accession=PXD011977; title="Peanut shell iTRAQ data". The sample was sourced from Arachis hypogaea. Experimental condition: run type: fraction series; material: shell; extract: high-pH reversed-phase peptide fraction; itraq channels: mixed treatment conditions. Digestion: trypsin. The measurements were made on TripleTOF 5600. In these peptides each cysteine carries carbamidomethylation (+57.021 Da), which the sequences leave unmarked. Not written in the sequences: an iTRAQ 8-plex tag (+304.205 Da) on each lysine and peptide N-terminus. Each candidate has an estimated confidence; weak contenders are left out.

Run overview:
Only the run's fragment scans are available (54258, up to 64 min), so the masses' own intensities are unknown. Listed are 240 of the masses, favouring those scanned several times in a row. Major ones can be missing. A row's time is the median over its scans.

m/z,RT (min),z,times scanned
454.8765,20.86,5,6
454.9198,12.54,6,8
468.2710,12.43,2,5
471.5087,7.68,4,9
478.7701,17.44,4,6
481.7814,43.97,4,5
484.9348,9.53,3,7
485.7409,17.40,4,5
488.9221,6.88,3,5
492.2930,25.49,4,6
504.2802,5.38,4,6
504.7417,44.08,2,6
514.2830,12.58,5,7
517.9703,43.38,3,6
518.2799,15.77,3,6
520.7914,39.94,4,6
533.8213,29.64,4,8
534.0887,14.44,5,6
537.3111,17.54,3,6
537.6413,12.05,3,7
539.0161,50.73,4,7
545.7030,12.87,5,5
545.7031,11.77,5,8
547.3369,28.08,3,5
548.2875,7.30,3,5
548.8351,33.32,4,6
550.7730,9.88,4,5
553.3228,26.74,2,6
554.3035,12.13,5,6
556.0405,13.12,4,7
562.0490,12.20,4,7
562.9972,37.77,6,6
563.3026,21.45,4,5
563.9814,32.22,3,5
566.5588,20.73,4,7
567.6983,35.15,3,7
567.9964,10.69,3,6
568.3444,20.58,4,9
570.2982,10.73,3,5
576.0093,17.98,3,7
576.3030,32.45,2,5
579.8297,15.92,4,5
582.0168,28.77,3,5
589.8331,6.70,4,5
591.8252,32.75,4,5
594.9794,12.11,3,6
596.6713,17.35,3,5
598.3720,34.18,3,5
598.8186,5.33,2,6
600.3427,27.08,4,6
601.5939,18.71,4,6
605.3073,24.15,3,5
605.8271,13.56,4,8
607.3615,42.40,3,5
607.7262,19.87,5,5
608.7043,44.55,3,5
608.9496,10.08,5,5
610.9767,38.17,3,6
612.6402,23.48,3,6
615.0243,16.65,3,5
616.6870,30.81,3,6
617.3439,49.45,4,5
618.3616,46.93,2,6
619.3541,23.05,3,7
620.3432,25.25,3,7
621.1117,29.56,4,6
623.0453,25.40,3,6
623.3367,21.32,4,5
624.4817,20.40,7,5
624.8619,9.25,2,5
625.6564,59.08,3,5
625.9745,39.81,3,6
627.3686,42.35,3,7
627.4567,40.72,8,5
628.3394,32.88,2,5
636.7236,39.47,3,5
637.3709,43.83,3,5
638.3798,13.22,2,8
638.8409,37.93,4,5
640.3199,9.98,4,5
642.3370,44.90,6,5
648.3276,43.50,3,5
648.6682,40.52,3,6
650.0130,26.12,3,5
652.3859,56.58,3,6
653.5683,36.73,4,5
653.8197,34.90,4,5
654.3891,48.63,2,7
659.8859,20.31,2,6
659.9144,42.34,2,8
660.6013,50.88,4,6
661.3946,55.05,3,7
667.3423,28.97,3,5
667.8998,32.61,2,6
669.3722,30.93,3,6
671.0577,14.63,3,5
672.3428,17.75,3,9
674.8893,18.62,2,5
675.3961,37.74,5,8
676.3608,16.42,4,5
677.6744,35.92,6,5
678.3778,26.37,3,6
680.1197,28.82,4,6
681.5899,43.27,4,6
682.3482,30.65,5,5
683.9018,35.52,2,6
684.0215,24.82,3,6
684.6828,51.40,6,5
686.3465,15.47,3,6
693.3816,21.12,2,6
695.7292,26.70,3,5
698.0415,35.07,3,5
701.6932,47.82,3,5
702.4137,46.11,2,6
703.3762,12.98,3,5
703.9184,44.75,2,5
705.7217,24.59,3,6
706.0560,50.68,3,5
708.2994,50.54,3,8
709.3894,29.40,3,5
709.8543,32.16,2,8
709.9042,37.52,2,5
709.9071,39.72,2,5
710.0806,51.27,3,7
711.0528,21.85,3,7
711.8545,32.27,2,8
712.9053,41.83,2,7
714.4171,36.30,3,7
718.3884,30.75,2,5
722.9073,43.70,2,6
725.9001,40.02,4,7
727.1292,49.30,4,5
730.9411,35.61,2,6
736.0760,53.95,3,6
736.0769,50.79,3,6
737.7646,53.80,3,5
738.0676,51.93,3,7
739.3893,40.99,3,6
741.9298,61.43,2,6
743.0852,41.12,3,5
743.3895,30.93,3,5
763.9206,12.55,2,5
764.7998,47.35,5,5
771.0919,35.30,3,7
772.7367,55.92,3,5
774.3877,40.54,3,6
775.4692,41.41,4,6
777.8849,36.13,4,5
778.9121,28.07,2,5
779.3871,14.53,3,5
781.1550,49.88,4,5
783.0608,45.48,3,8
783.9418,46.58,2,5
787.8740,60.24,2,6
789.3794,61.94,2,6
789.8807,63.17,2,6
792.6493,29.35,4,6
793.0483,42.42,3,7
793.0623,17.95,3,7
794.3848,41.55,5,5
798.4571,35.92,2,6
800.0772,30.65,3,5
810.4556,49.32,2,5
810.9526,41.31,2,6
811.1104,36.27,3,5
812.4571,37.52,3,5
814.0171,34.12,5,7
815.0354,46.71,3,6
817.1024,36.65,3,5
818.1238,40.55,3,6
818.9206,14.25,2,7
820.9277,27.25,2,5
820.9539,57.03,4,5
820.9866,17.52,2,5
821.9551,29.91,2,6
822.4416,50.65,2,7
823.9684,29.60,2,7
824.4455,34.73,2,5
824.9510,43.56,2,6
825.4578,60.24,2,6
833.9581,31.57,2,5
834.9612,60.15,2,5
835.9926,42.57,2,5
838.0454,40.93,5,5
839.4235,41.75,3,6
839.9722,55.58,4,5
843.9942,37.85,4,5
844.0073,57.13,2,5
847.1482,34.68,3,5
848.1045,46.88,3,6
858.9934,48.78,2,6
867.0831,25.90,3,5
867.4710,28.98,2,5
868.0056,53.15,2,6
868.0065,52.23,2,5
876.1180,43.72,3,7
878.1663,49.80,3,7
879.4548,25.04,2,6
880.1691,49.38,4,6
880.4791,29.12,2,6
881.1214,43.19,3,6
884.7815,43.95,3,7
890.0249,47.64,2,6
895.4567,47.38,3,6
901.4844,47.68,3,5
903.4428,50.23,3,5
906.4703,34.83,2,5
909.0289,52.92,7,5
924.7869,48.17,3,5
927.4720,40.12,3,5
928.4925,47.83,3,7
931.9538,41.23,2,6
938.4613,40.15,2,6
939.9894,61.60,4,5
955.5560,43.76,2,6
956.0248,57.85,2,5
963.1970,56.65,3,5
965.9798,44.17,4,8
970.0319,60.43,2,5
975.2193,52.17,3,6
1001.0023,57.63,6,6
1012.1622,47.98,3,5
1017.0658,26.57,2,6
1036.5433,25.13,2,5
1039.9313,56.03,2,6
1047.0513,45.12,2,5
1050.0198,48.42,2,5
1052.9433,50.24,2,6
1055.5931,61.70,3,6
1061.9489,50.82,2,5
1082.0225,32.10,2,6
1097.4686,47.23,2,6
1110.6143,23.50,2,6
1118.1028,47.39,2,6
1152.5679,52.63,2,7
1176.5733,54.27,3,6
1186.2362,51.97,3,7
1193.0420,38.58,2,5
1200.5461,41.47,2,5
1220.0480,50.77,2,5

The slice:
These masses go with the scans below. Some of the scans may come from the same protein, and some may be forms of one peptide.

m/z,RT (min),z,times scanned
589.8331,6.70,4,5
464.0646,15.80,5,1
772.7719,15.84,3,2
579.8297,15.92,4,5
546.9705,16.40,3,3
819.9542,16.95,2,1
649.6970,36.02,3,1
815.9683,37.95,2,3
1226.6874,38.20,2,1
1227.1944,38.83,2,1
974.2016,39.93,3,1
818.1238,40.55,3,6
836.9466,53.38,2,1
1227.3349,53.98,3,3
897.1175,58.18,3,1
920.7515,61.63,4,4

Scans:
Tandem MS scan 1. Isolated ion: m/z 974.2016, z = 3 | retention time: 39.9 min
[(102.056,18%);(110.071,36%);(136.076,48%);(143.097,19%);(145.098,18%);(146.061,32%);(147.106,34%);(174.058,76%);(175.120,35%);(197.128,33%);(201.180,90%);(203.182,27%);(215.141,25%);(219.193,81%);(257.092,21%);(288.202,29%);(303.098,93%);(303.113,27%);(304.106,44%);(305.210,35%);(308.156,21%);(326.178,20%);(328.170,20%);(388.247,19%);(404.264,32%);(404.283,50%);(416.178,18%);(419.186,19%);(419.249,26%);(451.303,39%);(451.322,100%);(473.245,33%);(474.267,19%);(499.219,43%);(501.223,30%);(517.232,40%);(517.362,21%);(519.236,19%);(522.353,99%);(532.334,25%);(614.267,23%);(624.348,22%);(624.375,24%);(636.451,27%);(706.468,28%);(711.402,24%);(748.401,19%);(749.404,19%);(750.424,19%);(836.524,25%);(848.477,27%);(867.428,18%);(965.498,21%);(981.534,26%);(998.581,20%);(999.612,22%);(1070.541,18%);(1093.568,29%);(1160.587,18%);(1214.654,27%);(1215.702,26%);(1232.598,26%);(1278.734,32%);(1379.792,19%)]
Possible sequences:
- VGYSSQGSGSTLITPFLDNQLK - good, 90%
From: Proteasome subunit beta (Ahy_A02g006243, A0A445E9A2)
Matched peaks: 451.322 = y1, 404.283 = b1, 136.076 = immonium Y, 1278.734 = y8, 624.375 = b3, 711.402 = b4, 965.498 = b7-H2O, 1379.792 = y9, 1070.541 = b8

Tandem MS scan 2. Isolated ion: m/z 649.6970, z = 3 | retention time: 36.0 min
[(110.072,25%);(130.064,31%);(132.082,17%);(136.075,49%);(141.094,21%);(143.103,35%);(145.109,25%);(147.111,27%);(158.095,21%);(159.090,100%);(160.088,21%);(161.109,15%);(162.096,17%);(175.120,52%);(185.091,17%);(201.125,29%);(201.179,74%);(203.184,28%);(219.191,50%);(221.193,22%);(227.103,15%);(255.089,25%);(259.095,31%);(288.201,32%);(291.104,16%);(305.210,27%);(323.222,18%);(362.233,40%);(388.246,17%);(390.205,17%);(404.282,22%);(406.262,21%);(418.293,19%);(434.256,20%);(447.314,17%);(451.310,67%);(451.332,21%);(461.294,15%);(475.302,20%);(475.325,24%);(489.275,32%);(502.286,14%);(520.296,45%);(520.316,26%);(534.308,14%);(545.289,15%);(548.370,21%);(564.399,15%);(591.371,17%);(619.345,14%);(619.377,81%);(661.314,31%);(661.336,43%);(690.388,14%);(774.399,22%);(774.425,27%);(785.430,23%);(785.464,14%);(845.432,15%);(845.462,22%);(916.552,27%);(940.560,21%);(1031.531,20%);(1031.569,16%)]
Possible sequences:
- TNVPSIWAIGDVTNR - good, 90%
From: a variant or close relative of Glutathione reductase (Ahy_A05g021745, A0A445CYF4)
Matched peaks: 159.090 = immonium W, 619.377 = b3, 175.120 = y1, 520.296 = b2, 661.336 = y6, 489.275 = y4, 916.552 = b6, 845.462 = y8, 774.399 = y7, 158.095 = y1-NH3, 406.262 = b1, 1031.531 = y9, 390.205 = y3, 591.371 = a3, 502.286 = b2-H2O

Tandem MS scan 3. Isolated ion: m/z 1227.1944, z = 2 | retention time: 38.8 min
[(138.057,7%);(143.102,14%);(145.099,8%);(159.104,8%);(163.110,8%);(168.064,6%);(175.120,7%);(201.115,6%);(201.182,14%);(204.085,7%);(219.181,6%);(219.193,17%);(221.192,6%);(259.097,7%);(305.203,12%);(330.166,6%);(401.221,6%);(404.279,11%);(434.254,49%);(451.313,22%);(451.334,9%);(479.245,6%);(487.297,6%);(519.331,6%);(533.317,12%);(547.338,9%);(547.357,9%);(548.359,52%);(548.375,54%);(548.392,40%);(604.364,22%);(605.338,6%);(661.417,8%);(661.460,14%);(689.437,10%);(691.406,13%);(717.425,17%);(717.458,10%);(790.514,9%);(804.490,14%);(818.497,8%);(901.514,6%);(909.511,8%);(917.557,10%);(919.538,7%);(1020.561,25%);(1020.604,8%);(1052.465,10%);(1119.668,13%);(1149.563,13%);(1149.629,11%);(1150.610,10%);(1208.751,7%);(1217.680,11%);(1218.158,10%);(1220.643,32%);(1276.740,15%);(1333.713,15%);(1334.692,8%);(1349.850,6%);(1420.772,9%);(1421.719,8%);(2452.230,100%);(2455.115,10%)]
Possible sequences:
- ELGITSDEALSLEELPK isolated at M+1 - tentative, 50%
- ELGITSDEALSLEEIPK isolated at M+1 - tentative, 50%
Leucine and isoleucine cannot be told apart here.
From: Glutathione reductase (Ahy_A05g021745, A0A445CYF4)
Matched peaks for the first candidate: 548.375 = y2, 434.254 = b1, 1220.643 = b9, 1020.561 = b7, 451.313 = y1, 604.364 = b3, 1333.713 = b10, 661.460 = y3, 1119.668 = y7, 1217.680 = parent-H2O++, 717.458 = b4, 1218.158 = parent-NH3++, 547.338 = b2, 1420.772 = b11, 790.514 = y4, 818.497 = b5, 919.538 = y5, 901.514 = y5-H2O, 330.166 = internal SLE

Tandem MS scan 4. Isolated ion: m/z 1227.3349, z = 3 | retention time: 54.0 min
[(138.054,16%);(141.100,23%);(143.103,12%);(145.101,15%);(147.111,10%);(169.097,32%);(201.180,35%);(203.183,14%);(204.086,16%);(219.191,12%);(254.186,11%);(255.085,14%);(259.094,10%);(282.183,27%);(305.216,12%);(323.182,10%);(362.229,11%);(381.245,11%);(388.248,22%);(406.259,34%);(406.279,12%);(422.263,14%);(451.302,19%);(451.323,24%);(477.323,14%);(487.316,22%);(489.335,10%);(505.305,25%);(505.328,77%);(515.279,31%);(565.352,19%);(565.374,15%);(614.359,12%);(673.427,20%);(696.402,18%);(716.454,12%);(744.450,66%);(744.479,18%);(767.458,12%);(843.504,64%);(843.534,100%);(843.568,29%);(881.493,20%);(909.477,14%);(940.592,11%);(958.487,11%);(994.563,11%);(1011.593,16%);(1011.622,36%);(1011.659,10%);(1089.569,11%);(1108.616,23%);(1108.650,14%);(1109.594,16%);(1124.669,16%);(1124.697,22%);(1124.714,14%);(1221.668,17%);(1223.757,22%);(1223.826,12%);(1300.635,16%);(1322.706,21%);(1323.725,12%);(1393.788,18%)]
Possible sequences:
- TVPAAVPAIVFLSGGQSEEEATLNLNAMNK - firm, 99%
From: Fructose-bisphosphate aldolase (Ahy_A06g028028, A0A445CQ94)
Matched peaks: 843.534 = b6, 505.328 = b2, 744.450 = b5, 1011.622 = b8, 406.259 = b1, 169.097 = internal PA, 282.183 = internal PAI, 451.323 = y1, 1108.616 = y7, 1124.697 = b9, 487.316 = b2-H2O, 1223.757 = b10, 673.427 = b4, 881.493 = y5, 565.352 = y2, 696.402 = y3, 1393.788 = y10, 1221.668 = parent-NH3+++, 305.216 = intact tag, 994.563 = y6, 940.592 = b7, 259.094 = internal EE

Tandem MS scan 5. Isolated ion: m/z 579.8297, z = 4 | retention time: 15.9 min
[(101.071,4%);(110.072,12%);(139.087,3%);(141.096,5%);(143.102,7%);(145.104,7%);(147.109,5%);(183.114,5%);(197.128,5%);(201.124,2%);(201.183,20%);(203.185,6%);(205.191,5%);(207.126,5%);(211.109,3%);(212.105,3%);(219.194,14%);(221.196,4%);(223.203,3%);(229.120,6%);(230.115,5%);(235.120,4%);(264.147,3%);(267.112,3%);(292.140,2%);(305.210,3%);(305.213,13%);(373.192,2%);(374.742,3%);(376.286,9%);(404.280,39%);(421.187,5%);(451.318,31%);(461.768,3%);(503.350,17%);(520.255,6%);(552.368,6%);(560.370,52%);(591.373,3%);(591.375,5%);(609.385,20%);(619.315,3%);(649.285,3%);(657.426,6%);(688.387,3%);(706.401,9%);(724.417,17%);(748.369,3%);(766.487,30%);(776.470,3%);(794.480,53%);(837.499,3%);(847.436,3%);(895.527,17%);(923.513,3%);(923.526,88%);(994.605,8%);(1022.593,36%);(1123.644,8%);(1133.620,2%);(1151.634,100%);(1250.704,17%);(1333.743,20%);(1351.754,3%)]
Possible sequences:
- VVGPHEVEVTQLDGTK - firm, 99%
From: Glutathione reductase (Ahy_A05g021745, A0A445CYF4)
Matched peaks: 1151.634 = b8, 923.526 = b6, 794.480 = b5, 560.370 = b3, 404.280 = b1, 1022.593 = b7, 451.318 = y1, 766.487 = a5, 609.385 = y3, 1333.743 = b10-H2O, 1250.704 = b9, 503.350 = b2, 895.527 = a6, 724.417 = y4, 305.213 = intact tag, 110.072 = immonium H, 376.286 = a1, 706.401 = y4-H2O, 994.605 = a7, 1123.644 = a8, 657.426 = b4, 552.368 = y2, 229.120 = internal EV, 207.126 = internal PH-CO, 230.115 = internal TQ, 591.375 = y3-H2O, 183.114 = internal VT-H2O, 101.071 = immonium Q, 235.120 = internal PH, 1351.754 = b10, 211.109 = internal EV-H2O, 688.387 = y10-H2O++, 212.105 = internal TQ-H2O, 837.499 = y5, 776.470 = b5-H2O, 292.140 = internal GPH, 201.124 = internal VT, 1133.620 = b8-H2O

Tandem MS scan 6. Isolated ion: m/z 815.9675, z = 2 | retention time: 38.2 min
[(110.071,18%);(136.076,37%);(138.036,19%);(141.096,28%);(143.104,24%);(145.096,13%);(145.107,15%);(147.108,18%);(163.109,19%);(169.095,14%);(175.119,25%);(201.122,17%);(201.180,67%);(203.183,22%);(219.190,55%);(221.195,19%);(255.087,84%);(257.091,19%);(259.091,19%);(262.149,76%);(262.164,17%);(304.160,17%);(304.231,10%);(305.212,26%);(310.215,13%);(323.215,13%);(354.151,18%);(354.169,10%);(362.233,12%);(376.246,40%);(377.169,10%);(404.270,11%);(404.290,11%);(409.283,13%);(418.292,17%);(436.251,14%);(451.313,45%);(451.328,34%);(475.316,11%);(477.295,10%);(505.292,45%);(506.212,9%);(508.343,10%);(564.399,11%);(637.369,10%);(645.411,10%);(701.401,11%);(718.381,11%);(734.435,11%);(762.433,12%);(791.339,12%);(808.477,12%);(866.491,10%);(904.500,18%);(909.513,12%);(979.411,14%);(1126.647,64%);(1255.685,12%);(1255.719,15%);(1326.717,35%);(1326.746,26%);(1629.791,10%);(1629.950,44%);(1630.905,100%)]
Possible sequences:
- AEPVLVVLEDSR - firm, 99%
From: AAA+ ATPase domain-containing protein (Ahy_A03g012143, A0A445DSM1)
Matched peaks: 262.149 = y2, 1126.647 = y10, 505.292 = b2, 376.246 = b1, 305.212 = intact tag, 175.119 = y1, 409.283 = internal PVLV, 1255.685 = y11, 701.401 = b4, 718.381 = y6, 477.295 = a2, 506.212 = y4

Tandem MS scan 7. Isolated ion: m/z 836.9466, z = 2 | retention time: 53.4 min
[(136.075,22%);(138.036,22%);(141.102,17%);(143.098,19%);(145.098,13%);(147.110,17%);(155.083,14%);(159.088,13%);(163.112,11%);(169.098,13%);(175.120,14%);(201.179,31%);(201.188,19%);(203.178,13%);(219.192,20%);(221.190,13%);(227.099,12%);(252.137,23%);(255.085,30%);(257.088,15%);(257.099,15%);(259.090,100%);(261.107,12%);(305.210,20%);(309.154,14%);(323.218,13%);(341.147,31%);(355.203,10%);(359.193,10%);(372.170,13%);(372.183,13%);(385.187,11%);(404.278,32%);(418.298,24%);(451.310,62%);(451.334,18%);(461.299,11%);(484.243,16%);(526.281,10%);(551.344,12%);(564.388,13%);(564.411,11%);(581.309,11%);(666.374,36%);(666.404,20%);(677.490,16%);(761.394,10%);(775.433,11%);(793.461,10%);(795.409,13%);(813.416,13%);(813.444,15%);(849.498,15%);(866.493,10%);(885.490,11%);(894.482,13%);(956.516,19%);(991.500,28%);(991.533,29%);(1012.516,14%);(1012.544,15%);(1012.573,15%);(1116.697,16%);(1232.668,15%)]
Possible sequences: unknown

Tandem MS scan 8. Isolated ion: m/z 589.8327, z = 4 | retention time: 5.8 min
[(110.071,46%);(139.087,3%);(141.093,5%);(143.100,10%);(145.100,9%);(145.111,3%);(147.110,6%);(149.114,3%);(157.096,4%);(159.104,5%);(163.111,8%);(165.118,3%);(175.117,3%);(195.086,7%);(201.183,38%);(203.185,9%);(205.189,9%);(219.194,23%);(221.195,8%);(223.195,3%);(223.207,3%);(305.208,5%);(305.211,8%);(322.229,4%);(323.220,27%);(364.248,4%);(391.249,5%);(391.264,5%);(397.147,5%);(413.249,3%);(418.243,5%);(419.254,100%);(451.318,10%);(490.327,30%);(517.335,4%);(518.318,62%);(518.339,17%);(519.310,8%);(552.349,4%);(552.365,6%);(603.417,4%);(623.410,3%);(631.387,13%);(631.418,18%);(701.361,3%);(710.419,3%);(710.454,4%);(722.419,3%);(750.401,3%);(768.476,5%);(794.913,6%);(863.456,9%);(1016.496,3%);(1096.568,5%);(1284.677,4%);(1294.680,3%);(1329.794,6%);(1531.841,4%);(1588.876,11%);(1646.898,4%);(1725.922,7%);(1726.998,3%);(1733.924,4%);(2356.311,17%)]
Possible sequences:
- NVLHDCEKPFGK - speculative, 25%
From: DYW domain-containing protein (Ahy_B03g065739, A0A445A2H9), if the peptide is right
Matched peaks: 419.254 = b1, 518.318 = b2, 110.071 = immonium H, 490.327 = a2, 631.418 = b3, 2356.311 = parent, 1588.876 = y8, 451.318 = y1, 863.456 = y9++, 305.211 = intact tag, 1725.922 = y9, 768.476 = b4, 391.264 = a1, 603.417 = a3

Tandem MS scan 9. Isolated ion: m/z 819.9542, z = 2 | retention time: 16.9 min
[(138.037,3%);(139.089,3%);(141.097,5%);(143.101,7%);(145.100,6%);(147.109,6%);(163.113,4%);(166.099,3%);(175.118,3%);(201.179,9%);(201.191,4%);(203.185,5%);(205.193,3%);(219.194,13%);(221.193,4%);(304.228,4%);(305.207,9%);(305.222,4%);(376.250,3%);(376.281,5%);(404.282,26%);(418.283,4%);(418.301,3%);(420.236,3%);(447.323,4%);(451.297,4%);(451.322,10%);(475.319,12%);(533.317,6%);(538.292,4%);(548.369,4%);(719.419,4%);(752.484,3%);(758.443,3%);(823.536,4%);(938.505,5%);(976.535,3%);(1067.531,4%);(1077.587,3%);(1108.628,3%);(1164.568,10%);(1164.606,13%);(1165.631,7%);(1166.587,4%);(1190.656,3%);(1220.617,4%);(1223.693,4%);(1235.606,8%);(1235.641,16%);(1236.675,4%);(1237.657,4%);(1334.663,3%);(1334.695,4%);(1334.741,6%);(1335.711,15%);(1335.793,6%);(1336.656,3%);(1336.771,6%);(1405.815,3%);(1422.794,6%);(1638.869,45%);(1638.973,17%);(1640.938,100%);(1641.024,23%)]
Possible sequences:
- VAPEVTAEYTVR - firm, 99%
From: Fructose-bisphosphate aldolase (Ahy_A06g028028, A0A445CQ94)
Matched peaks: 404.282 = b1, 1235.641 = y11, 1164.606 = y10, 475.319 = b2, 938.505 = y8, 376.281 = a1, 538.292 = y4, 1067.531 = y9, 447.323 = a2, 175.118 = y1

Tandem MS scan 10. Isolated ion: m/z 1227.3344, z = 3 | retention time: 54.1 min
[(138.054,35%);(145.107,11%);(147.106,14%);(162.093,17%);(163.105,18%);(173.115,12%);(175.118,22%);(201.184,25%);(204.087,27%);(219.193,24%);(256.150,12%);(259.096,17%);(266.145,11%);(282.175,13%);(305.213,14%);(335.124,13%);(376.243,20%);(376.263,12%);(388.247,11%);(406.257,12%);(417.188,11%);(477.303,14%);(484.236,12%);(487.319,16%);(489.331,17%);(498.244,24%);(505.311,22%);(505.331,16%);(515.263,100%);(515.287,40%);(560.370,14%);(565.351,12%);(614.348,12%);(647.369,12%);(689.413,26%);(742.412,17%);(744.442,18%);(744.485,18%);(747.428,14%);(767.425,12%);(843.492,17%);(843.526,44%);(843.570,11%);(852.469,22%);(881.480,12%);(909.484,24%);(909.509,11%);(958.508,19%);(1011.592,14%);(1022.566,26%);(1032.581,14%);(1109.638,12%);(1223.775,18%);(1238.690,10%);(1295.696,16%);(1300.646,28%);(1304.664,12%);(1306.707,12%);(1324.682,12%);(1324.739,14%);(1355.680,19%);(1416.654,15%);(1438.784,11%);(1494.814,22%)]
Same precursor as scan 4 and at about the same time. The peaks in common include scan 4's b1, b2, b5, b6, b10, y2 and y5.
Possible sequences:
- TVPAAVPAIVFLSGGQSEEEATLNLNAMNK - good, 90%
From: Fructose-bisphosphate aldolase (Ahy_A06g028028, A0A445CQ94)
Matched peaks: 843.526 = b6, 744.442 = b5, 1223.775 = b10, 505.331 = b2, 487.319 = b2-H2O, 305.213 = intact tag, 1011.592 = b8, 406.257 = b1, 565.351 = y2, 767.425 = y4, 881.480 = y5

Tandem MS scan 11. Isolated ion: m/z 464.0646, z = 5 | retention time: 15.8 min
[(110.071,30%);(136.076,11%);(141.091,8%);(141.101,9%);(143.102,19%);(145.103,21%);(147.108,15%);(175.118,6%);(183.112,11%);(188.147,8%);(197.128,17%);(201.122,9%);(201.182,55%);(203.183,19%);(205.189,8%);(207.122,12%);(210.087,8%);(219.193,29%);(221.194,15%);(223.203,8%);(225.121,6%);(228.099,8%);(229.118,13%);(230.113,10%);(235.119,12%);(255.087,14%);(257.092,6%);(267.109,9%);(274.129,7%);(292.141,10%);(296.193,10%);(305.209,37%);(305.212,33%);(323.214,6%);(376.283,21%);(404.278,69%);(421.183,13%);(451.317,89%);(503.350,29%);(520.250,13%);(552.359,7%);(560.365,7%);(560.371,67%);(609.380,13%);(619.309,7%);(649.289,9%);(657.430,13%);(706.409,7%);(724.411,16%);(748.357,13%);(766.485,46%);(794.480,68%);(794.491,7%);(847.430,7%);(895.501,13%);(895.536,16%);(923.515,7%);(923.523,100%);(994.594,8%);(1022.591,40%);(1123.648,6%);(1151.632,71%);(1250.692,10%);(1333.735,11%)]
Same neutral mass as scan 5, in a different charge state and at about the same time. Shared peaks include that scan's b6, b7, b8, b9, y1, y2, y3 and y4.
Possible sequences:
- VVGPHEVEVTQLDGTK - firm, 99%
From: Glutathione reductase (Ahy_A05g021745, A0A445CYF4)
Matched peaks: 923.523 = b6, 451.317 = y1, 1151.632 = b8, 404.278 = b1, 794.480 = b5, 560.371 = b3, 766.485 = a5, 1022.591 = b7, 305.212 = intact tag, 110.071 = immonium H, 503.350 = b2, 376.283 = a1, 724.411 = y4, 609.380 = y3, 657.430 = b4, 229.118 = internal EV, 421.183 = internal GPHE, 235.119 = internal PH, 207.122 = internal PH-CO, 183.112 = internal VT-H2O, 1333.735 = b10-H2O, 1250.692 = b9, 292.141 = internal GPH, 230.113 = internal TQ, 296.193 = y3-H2O++, 267.109 = internal HE, 201.122 = internal VT, 994.594 = a7, 552.359 = y2, 706.409 = y4-H2O

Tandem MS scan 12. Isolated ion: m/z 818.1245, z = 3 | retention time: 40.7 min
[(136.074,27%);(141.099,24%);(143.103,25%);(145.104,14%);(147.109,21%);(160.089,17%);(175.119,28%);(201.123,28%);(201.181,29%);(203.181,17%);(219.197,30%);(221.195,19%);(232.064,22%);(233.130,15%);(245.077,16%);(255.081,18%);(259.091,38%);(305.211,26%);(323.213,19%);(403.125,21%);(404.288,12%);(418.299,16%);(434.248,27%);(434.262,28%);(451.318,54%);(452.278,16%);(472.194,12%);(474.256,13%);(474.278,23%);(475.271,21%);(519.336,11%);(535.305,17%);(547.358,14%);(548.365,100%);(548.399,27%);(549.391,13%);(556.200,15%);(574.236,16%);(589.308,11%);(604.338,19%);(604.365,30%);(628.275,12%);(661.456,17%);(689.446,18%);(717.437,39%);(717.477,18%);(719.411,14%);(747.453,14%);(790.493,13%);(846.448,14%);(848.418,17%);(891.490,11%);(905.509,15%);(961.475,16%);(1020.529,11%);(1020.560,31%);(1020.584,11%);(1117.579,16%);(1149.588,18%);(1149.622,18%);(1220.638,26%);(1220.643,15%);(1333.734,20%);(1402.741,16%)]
Possible sequences:
- ELGITSDEALSLEELPK - fair, 65%
- ELGITSDEALSLEEIPK - speculative, 35%
Leucine and isoleucine cannot be told apart here.
From: Glutathione reductase (Ahy_A05g021745, A0A445CYF4)
Matched peaks for the first candidate: 548.365 = y2, 451.318 = y1, 717.437 = b4, 1020.560 = b7, 604.365 = b3, 434.262 = b1, 305.211 = intact tag, 1220.638 = b9, 1333.734 = b10, 1149.588 = b8, 689.446 = a4, 661.456 = y3, 1402.741 = b11-H2O, 905.509 = b6, 790.493 = y4, 519.336 = a2

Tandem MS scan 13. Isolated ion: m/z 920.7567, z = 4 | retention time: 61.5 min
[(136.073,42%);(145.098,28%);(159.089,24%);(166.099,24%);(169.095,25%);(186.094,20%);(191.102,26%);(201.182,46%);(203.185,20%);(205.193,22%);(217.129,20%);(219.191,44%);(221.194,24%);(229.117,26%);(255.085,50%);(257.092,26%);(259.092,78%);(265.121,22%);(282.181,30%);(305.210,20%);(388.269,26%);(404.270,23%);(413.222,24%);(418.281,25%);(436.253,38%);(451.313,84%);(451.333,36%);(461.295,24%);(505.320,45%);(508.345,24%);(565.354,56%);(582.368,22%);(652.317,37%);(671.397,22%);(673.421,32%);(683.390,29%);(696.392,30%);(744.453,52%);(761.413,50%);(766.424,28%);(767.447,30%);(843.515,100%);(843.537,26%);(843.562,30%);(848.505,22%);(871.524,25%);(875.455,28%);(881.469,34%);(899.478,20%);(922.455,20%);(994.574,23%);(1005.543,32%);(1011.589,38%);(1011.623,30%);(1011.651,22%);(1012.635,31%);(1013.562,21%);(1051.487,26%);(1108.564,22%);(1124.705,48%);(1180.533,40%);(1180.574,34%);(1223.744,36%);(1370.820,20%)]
Same neutral mass as scan 4, at another charge, but 8 min later. The peaks in common include scan 4's b6, b8, b9, b10, y1, y2, y3 and y6.
Possible sequences:
- TVPAAVPAIVFLSGGQSEEEATLNLNAMNK - good, 90%
From: Fructose-bisphosphate aldolase (Ahy_A06g028028, A0A445CQ94)
Matched peaks: 843.515 = b6, 451.313 = y1, 565.354 = y2, 744.453 = b5, 1124.705 = b9, 505.320 = b2, 436.253 = internal PAAVP, 1223.744 = b10, 881.469 = y5, 673.421 = b4, 1012.635 = b8 iso1, 767.447 = y4, 696.392 = y3, 1011.623 = b8, 282.181 = internal PAI, 994.574 = y6, 1370.820 = b11, 305.210 = intact tag

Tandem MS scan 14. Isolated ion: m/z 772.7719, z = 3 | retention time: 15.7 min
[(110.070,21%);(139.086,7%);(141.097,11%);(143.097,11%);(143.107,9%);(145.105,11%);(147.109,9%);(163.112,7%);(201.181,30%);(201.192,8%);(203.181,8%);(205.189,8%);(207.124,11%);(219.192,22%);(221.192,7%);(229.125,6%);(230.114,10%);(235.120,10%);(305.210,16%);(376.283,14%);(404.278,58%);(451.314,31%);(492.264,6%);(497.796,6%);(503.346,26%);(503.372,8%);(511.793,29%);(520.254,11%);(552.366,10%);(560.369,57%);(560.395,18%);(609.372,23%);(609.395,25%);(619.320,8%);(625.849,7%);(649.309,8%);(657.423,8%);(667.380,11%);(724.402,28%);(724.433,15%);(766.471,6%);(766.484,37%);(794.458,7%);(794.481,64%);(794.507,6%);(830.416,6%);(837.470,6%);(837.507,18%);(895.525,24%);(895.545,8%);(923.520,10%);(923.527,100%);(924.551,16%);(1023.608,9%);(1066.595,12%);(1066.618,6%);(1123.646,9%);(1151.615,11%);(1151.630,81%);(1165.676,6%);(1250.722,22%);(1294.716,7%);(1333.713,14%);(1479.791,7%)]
The same neutral mass as scan 5, at another charge and at about the same time. Shared peaks include that scan's b6, b8, b9, y1, y2, y3, y4 and y5.
Possible sequences:
- VVGPHEVEVTQLDGTK - firm, 99%
From: Glutathione reductase (Ahy_A05g021745, A0A445CYF4)
Matched peaks: 923.527 = b6, 1151.630 = b8, 794.481 = b5, 404.278 = b1, 560.369 = b3, 766.484 = a5, 451.314 = y1, 511.793 = b7++, 724.402 = y4, 503.346 = b2, 609.395 = y3, 895.525 = a6, 1250.722 = b9, 110.070 = immonium H, 837.507 = y5, 305.210 = intact tag, 376.283 = a1, 1066.595 = y7, 207.124 = internal PH-CO, 667.380 = b10-H2O++, 230.114 = internal TQ, 552.366 = y2, 235.120 = internal PH, 657.423 = b4, 625.849 = b9++, 1479.791 = b11, 1294.716 = y9, 1165.676 = y8

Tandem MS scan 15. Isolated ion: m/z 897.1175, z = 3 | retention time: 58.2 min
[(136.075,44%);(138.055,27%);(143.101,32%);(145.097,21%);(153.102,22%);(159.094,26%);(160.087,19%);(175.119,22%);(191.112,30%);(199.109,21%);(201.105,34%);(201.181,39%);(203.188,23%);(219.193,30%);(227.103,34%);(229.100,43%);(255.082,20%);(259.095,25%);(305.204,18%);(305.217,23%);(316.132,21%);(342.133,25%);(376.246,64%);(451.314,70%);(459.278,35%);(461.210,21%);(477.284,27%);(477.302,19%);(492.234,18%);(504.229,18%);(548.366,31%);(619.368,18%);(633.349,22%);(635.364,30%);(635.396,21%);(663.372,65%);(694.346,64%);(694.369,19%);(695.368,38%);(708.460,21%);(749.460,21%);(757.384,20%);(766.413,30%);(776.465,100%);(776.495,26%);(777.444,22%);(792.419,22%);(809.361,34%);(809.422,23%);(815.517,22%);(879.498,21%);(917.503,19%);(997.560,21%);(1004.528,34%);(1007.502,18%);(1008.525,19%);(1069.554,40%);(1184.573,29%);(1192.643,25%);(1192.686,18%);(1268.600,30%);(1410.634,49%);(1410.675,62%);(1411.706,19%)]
Possible sequences:
- ATWIPMFQPEDFIDYGELGR - good, 90%
From: Uncharacterized protein (Ahy_A06g027293, A0A445CN63)
Matched peaks: 776.465 = b4, 663.372 = b3, 376.246 = b1, 694.346 = y6, 1410.634 = y12, 136.075 = immonium Y, 459.278 = b2-H2O, 1184.573 = y10, 159.094 = immonium W, 175.119 = y1, 477.302 = b2, 504.229 = internal PMFQ

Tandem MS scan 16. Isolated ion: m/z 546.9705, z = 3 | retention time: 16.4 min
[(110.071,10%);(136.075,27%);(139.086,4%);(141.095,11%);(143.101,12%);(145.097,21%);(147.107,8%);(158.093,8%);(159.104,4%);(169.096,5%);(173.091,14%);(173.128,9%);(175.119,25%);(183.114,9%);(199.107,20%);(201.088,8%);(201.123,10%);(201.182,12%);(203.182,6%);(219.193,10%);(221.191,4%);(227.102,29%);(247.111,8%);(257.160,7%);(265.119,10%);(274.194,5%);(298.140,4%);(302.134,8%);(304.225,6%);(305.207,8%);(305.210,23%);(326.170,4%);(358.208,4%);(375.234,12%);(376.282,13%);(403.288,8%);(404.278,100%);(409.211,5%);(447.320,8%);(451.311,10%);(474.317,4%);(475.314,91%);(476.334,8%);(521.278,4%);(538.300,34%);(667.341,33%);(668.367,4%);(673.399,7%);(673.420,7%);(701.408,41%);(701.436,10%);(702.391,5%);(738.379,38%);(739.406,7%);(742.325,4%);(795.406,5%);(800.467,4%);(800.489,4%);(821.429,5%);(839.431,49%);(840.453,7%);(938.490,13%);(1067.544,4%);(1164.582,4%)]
Same neutral mass as scan 9, at another charge. The peaks in common include that scan's b1, b2, y1, y4, y8, y9 and y10.
Possible sequences:
- VAPEVTAEYTVR - firm, 99%
From: Fructose-bisphosphate aldolase (Ahy_A06g028028, A0A445CQ94)
Matched peaks: 404.278 = b1, 475.314 = b2, 839.431 = y7, 701.408 = b4, 738.379 = y6, 538.300 = y4, 667.341 = y5, 227.102 = internal PE, 136.075 = immonium Y, 175.119 = y1, 305.210 = intact tag, 145.097 = internal TA-CO, 199.107 = internal PE-CO, 173.091 = internal TA, 938.490 = y8, 376.282 = a1, 375.234 = y3, 265.119 = internal YT, 201.123 = internal VT, 173.128 = internal VT-CO, 183.114 = internal VT-H2O, 201.088 = internal AE, 447.320 = a2, 302.134 = internal TAE, 158.093 = y1-NH3, 673.420 = a4, 257.160 = y2-NH3, 169.096 = internal AP, 821.429 = y7-H2O, 358.208 = y3-NH3, 800.489 = b5, 521.278 = y4-NH3, 1067.544 = y9, 326.170 = internal PEV, 1164.582 = y10, 298.140 = internal APE

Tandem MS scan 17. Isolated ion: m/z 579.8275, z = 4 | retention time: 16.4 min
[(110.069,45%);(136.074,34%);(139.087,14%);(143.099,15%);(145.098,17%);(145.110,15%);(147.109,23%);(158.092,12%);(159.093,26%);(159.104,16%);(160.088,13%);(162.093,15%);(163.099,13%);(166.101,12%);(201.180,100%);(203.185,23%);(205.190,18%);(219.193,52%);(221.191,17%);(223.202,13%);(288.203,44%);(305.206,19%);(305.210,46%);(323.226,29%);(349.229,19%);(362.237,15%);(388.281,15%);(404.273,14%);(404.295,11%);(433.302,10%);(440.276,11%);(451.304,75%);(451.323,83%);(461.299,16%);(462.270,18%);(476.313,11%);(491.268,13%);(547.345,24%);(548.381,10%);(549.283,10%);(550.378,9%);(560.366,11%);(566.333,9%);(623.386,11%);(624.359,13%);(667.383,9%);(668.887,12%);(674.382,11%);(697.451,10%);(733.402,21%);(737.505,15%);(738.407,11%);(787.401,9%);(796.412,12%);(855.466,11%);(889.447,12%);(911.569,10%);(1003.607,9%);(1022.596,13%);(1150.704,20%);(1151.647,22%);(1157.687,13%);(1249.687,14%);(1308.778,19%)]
The same neutral mass as scan 11, at another charge. Shared peaks include that scan's b1, b3, b7, b8 and y1.
Possible sequences:
- VVGPHEVEVTQLDGTK - good, 90%
From: Glutathione reductase (Ahy_A05g021745, A0A445CYF4)
Matched peaks: 451.323 = y1, 110.069 = immonium H, 1151.647 = b8, 462.270 = b6++, 404.273 = b1, 1022.596 = b7, 560.366 = b3, 667.383 = b10-H2O++

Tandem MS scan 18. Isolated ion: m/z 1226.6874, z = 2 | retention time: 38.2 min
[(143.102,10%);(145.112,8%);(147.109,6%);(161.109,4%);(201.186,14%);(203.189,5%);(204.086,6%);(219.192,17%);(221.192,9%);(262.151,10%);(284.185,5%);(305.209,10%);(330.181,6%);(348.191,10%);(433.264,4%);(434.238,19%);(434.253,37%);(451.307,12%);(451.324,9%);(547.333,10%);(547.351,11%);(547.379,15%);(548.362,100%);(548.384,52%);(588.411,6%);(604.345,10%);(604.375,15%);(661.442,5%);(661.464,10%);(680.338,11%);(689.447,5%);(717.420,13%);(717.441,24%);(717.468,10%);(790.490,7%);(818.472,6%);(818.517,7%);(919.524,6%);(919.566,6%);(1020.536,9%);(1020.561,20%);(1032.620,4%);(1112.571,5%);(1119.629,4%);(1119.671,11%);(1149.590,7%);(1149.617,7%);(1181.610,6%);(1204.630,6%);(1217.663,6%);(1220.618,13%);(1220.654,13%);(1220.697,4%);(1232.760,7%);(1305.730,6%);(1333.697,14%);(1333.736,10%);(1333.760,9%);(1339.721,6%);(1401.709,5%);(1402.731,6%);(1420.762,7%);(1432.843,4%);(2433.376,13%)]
Possible sequences:
- ELGITSDEALSLEELPK - fair, 65%
- ELGITSDEALSLEEIPK - speculative, 35%
Leucine and isoleucine cannot be told apart here.
From: Glutathione reductase (Ahy_A05g021745, A0A445CYF4)
Matched peaks for the first candidate: 548.362 = y2, 434.253 = b1, 717.441 = b4, 1020.561 = b7, 1333.697 = b10, 1220.618 = b9, 1119.671 = y7, 305.209 = intact tag, 661.464 = y3, 547.333 = b2, 451.324 = y1, 1232.760 = y8, 790.490 = y4, 1149.590 = b8, 1420.762 = b11, 919.524 = y5, 1217.663 = parent-H2O++, 1402.731 = b11-H2O, 689.447 = a4, 1432.843 = y10, 1032.620 = y6

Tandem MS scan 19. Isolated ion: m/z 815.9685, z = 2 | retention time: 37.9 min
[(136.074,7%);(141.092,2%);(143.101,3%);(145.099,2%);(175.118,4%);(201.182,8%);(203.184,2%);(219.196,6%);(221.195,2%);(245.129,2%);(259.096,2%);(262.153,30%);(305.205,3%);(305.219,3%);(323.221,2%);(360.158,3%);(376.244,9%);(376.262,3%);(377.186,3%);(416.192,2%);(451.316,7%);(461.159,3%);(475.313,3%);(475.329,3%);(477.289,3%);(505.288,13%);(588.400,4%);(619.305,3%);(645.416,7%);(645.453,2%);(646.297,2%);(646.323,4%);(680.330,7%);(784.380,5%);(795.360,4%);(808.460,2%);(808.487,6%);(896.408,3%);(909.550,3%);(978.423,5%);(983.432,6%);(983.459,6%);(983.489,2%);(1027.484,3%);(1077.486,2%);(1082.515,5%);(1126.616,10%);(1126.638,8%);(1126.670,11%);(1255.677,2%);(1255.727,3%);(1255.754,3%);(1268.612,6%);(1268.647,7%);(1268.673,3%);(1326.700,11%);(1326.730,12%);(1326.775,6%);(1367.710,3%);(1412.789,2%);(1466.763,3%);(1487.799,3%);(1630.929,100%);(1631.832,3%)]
Same precursor as scan 6 and at about the same time. Shared peaks include scan 6's b1, b2, y1, y2, y10 and y11.
Possible sequences:
- AEPVLVVLEDSR - good, 90%
From: AAA+ ATPase domain-containing protein (Ahy_A03g012143, A0A445DSM1)
Matched peaks: 1630.929 = parent, 262.153 = y2, 505.288 = b2, 376.244 = b1, 1126.638 = y10, 175.118 = y1, 619.305 = y5, 477.289 = a2, 1255.677 = y11

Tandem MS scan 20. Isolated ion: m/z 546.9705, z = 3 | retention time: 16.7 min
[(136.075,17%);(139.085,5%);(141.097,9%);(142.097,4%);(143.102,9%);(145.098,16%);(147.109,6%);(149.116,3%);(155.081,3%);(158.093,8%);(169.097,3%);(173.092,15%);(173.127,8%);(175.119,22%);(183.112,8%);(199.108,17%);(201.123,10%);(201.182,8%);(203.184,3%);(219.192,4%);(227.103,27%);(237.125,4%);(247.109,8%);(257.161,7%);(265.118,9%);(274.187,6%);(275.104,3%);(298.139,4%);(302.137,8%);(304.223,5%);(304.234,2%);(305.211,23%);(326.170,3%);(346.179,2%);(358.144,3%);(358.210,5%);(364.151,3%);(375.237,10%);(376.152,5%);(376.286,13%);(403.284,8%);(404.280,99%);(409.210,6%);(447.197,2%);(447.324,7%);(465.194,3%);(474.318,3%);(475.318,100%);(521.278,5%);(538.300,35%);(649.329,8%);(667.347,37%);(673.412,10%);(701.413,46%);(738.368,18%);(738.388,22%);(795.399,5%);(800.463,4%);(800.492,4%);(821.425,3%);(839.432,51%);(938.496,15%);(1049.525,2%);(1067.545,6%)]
The same precursor as scan 16 and at about the same time. The peaks in common include that scan's y1, y3, y4, y5, y6, y7, y8 and y9.
Possible sequences:
- VAPEVTAEYTVR - firm, 99%
From: Fructose-bisphosphate aldolase (Ahy_A06g028028, A0A445CQ94)
Matched peaks: 475.318 = b2, 404.280 = b1, 839.432 = y7, 701.413 = b4, 667.347 = y5, 538.300 = y4, 227.103 = internal PE, 305.211 = intact tag, 175.119 = y1, 738.368 = y6, 136.075 = immonium Y, 199.108 = internal PE-CO, 145.098 = internal TA-CO, 938.496 = y8, 173.092 = internal TA, 376.286 = a1, 375.237 = y3, 201.123 = internal VT, 265.118 = internal YT, 173.127 = internal VT-CO, 247.109 = internal YT-H2O, 649.329 = y5-H2O, 302.137 = internal TAE, 158.093 = y1-NH3, 183.112 = internal VT-H2O, 447.324 = a2, 257.161 = y2-NH3, 274.187 = y2, 1067.545 = y9, 358.210 = y3-NH3, 521.278 = y4-NH3, 237.125 = internal YT-CO, 800.492 = b5, 298.139 = internal APE, 326.170 = internal PEV, 169.097 = internal AP, 821.425 = y7-H2O, 364.151 = internal AEY, 155.081 = internal TA-H2O, 1049.525 = y9-H2O

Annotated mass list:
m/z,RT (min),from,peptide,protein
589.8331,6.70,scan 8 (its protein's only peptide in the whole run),NVLHDCEKPFGK (only a guess),"DYW domain-containing protein (A0A445A2H9), if the peptide is right (rests on one peptide)"
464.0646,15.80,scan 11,VVGPHEVEVTQLDGTK,Glutathione reductase (A0A445CYF4)
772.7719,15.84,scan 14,VVGPHEVEVTQLDGTK,Glutathione reductase (A0A445CYF4)
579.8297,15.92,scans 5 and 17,VVGPHEVEVTQLDGTK,Glutathione reductase (A0A445CYF4)
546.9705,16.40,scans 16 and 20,VAPEVTAEYTVR,Fructose-bisphosphate aldolase (A0A445CQ94)
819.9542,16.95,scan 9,VAPEVTAEYTVR,Fructose-bisphosphate aldolase (A0A445CQ94)
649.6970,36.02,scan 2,TNVPSIWAIGDVTNR,a variant or close relative of Glutathione reductase (A0A445CYF4)
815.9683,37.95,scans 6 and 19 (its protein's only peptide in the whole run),AEPVLVVLEDSR,AAA+ ATPase domain-containing protein (A0A445DSM1) (rests on one peptide)
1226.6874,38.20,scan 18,ELGITSDEALSLEELPK (I or L uncertain),Glutathione reductase (A0A445CYF4)
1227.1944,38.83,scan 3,ELGITSDEALSLEELPK isolated at M+1 (I or L uncertain),Glutathione reductase (A0A445CYF4)
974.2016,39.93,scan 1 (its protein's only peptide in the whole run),VGYSSQGSGSTLITPFLDNQLK,Proteasome subunit beta (A0A445E9A2) (rests on one peptide)
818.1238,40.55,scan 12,ELGITSDEALSLEELPK (I or L uncertain),Glutathione reductase (A0A445CYF4)
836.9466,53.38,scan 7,no label,-
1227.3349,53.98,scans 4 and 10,TVPAAVPAIVFLSGGQSEEEATLNLNAMNK,Fructose-bisphosphate aldolase (A0A445CQ94)
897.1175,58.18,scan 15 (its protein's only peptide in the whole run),ATWIPMFQPEDFIDYGELGR,Uncharacterized protein (A0A445CN63) (rests on one peptide)
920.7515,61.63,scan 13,TVPAAVPAIVFLSGGQSEEEATLNLNAMNK,Fructose-bisphosphate aldolase (A0A445CQ94)

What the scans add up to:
- Scans 2, 3, 5, 11, 12, 14, 17 and 18: 3 peptides of Glutathione reductase (Ahy_A05g021745, A0A445CYF4) or of its close relatives.
- Scans 4, 9, 10, 13, 16 and 20: 2 peptides of Fructose-bisphosphate aldolase (Ahy_A06g028028, A0A445CQ94). These scans cover residues 238-249 and 254-283 of its 358 residues.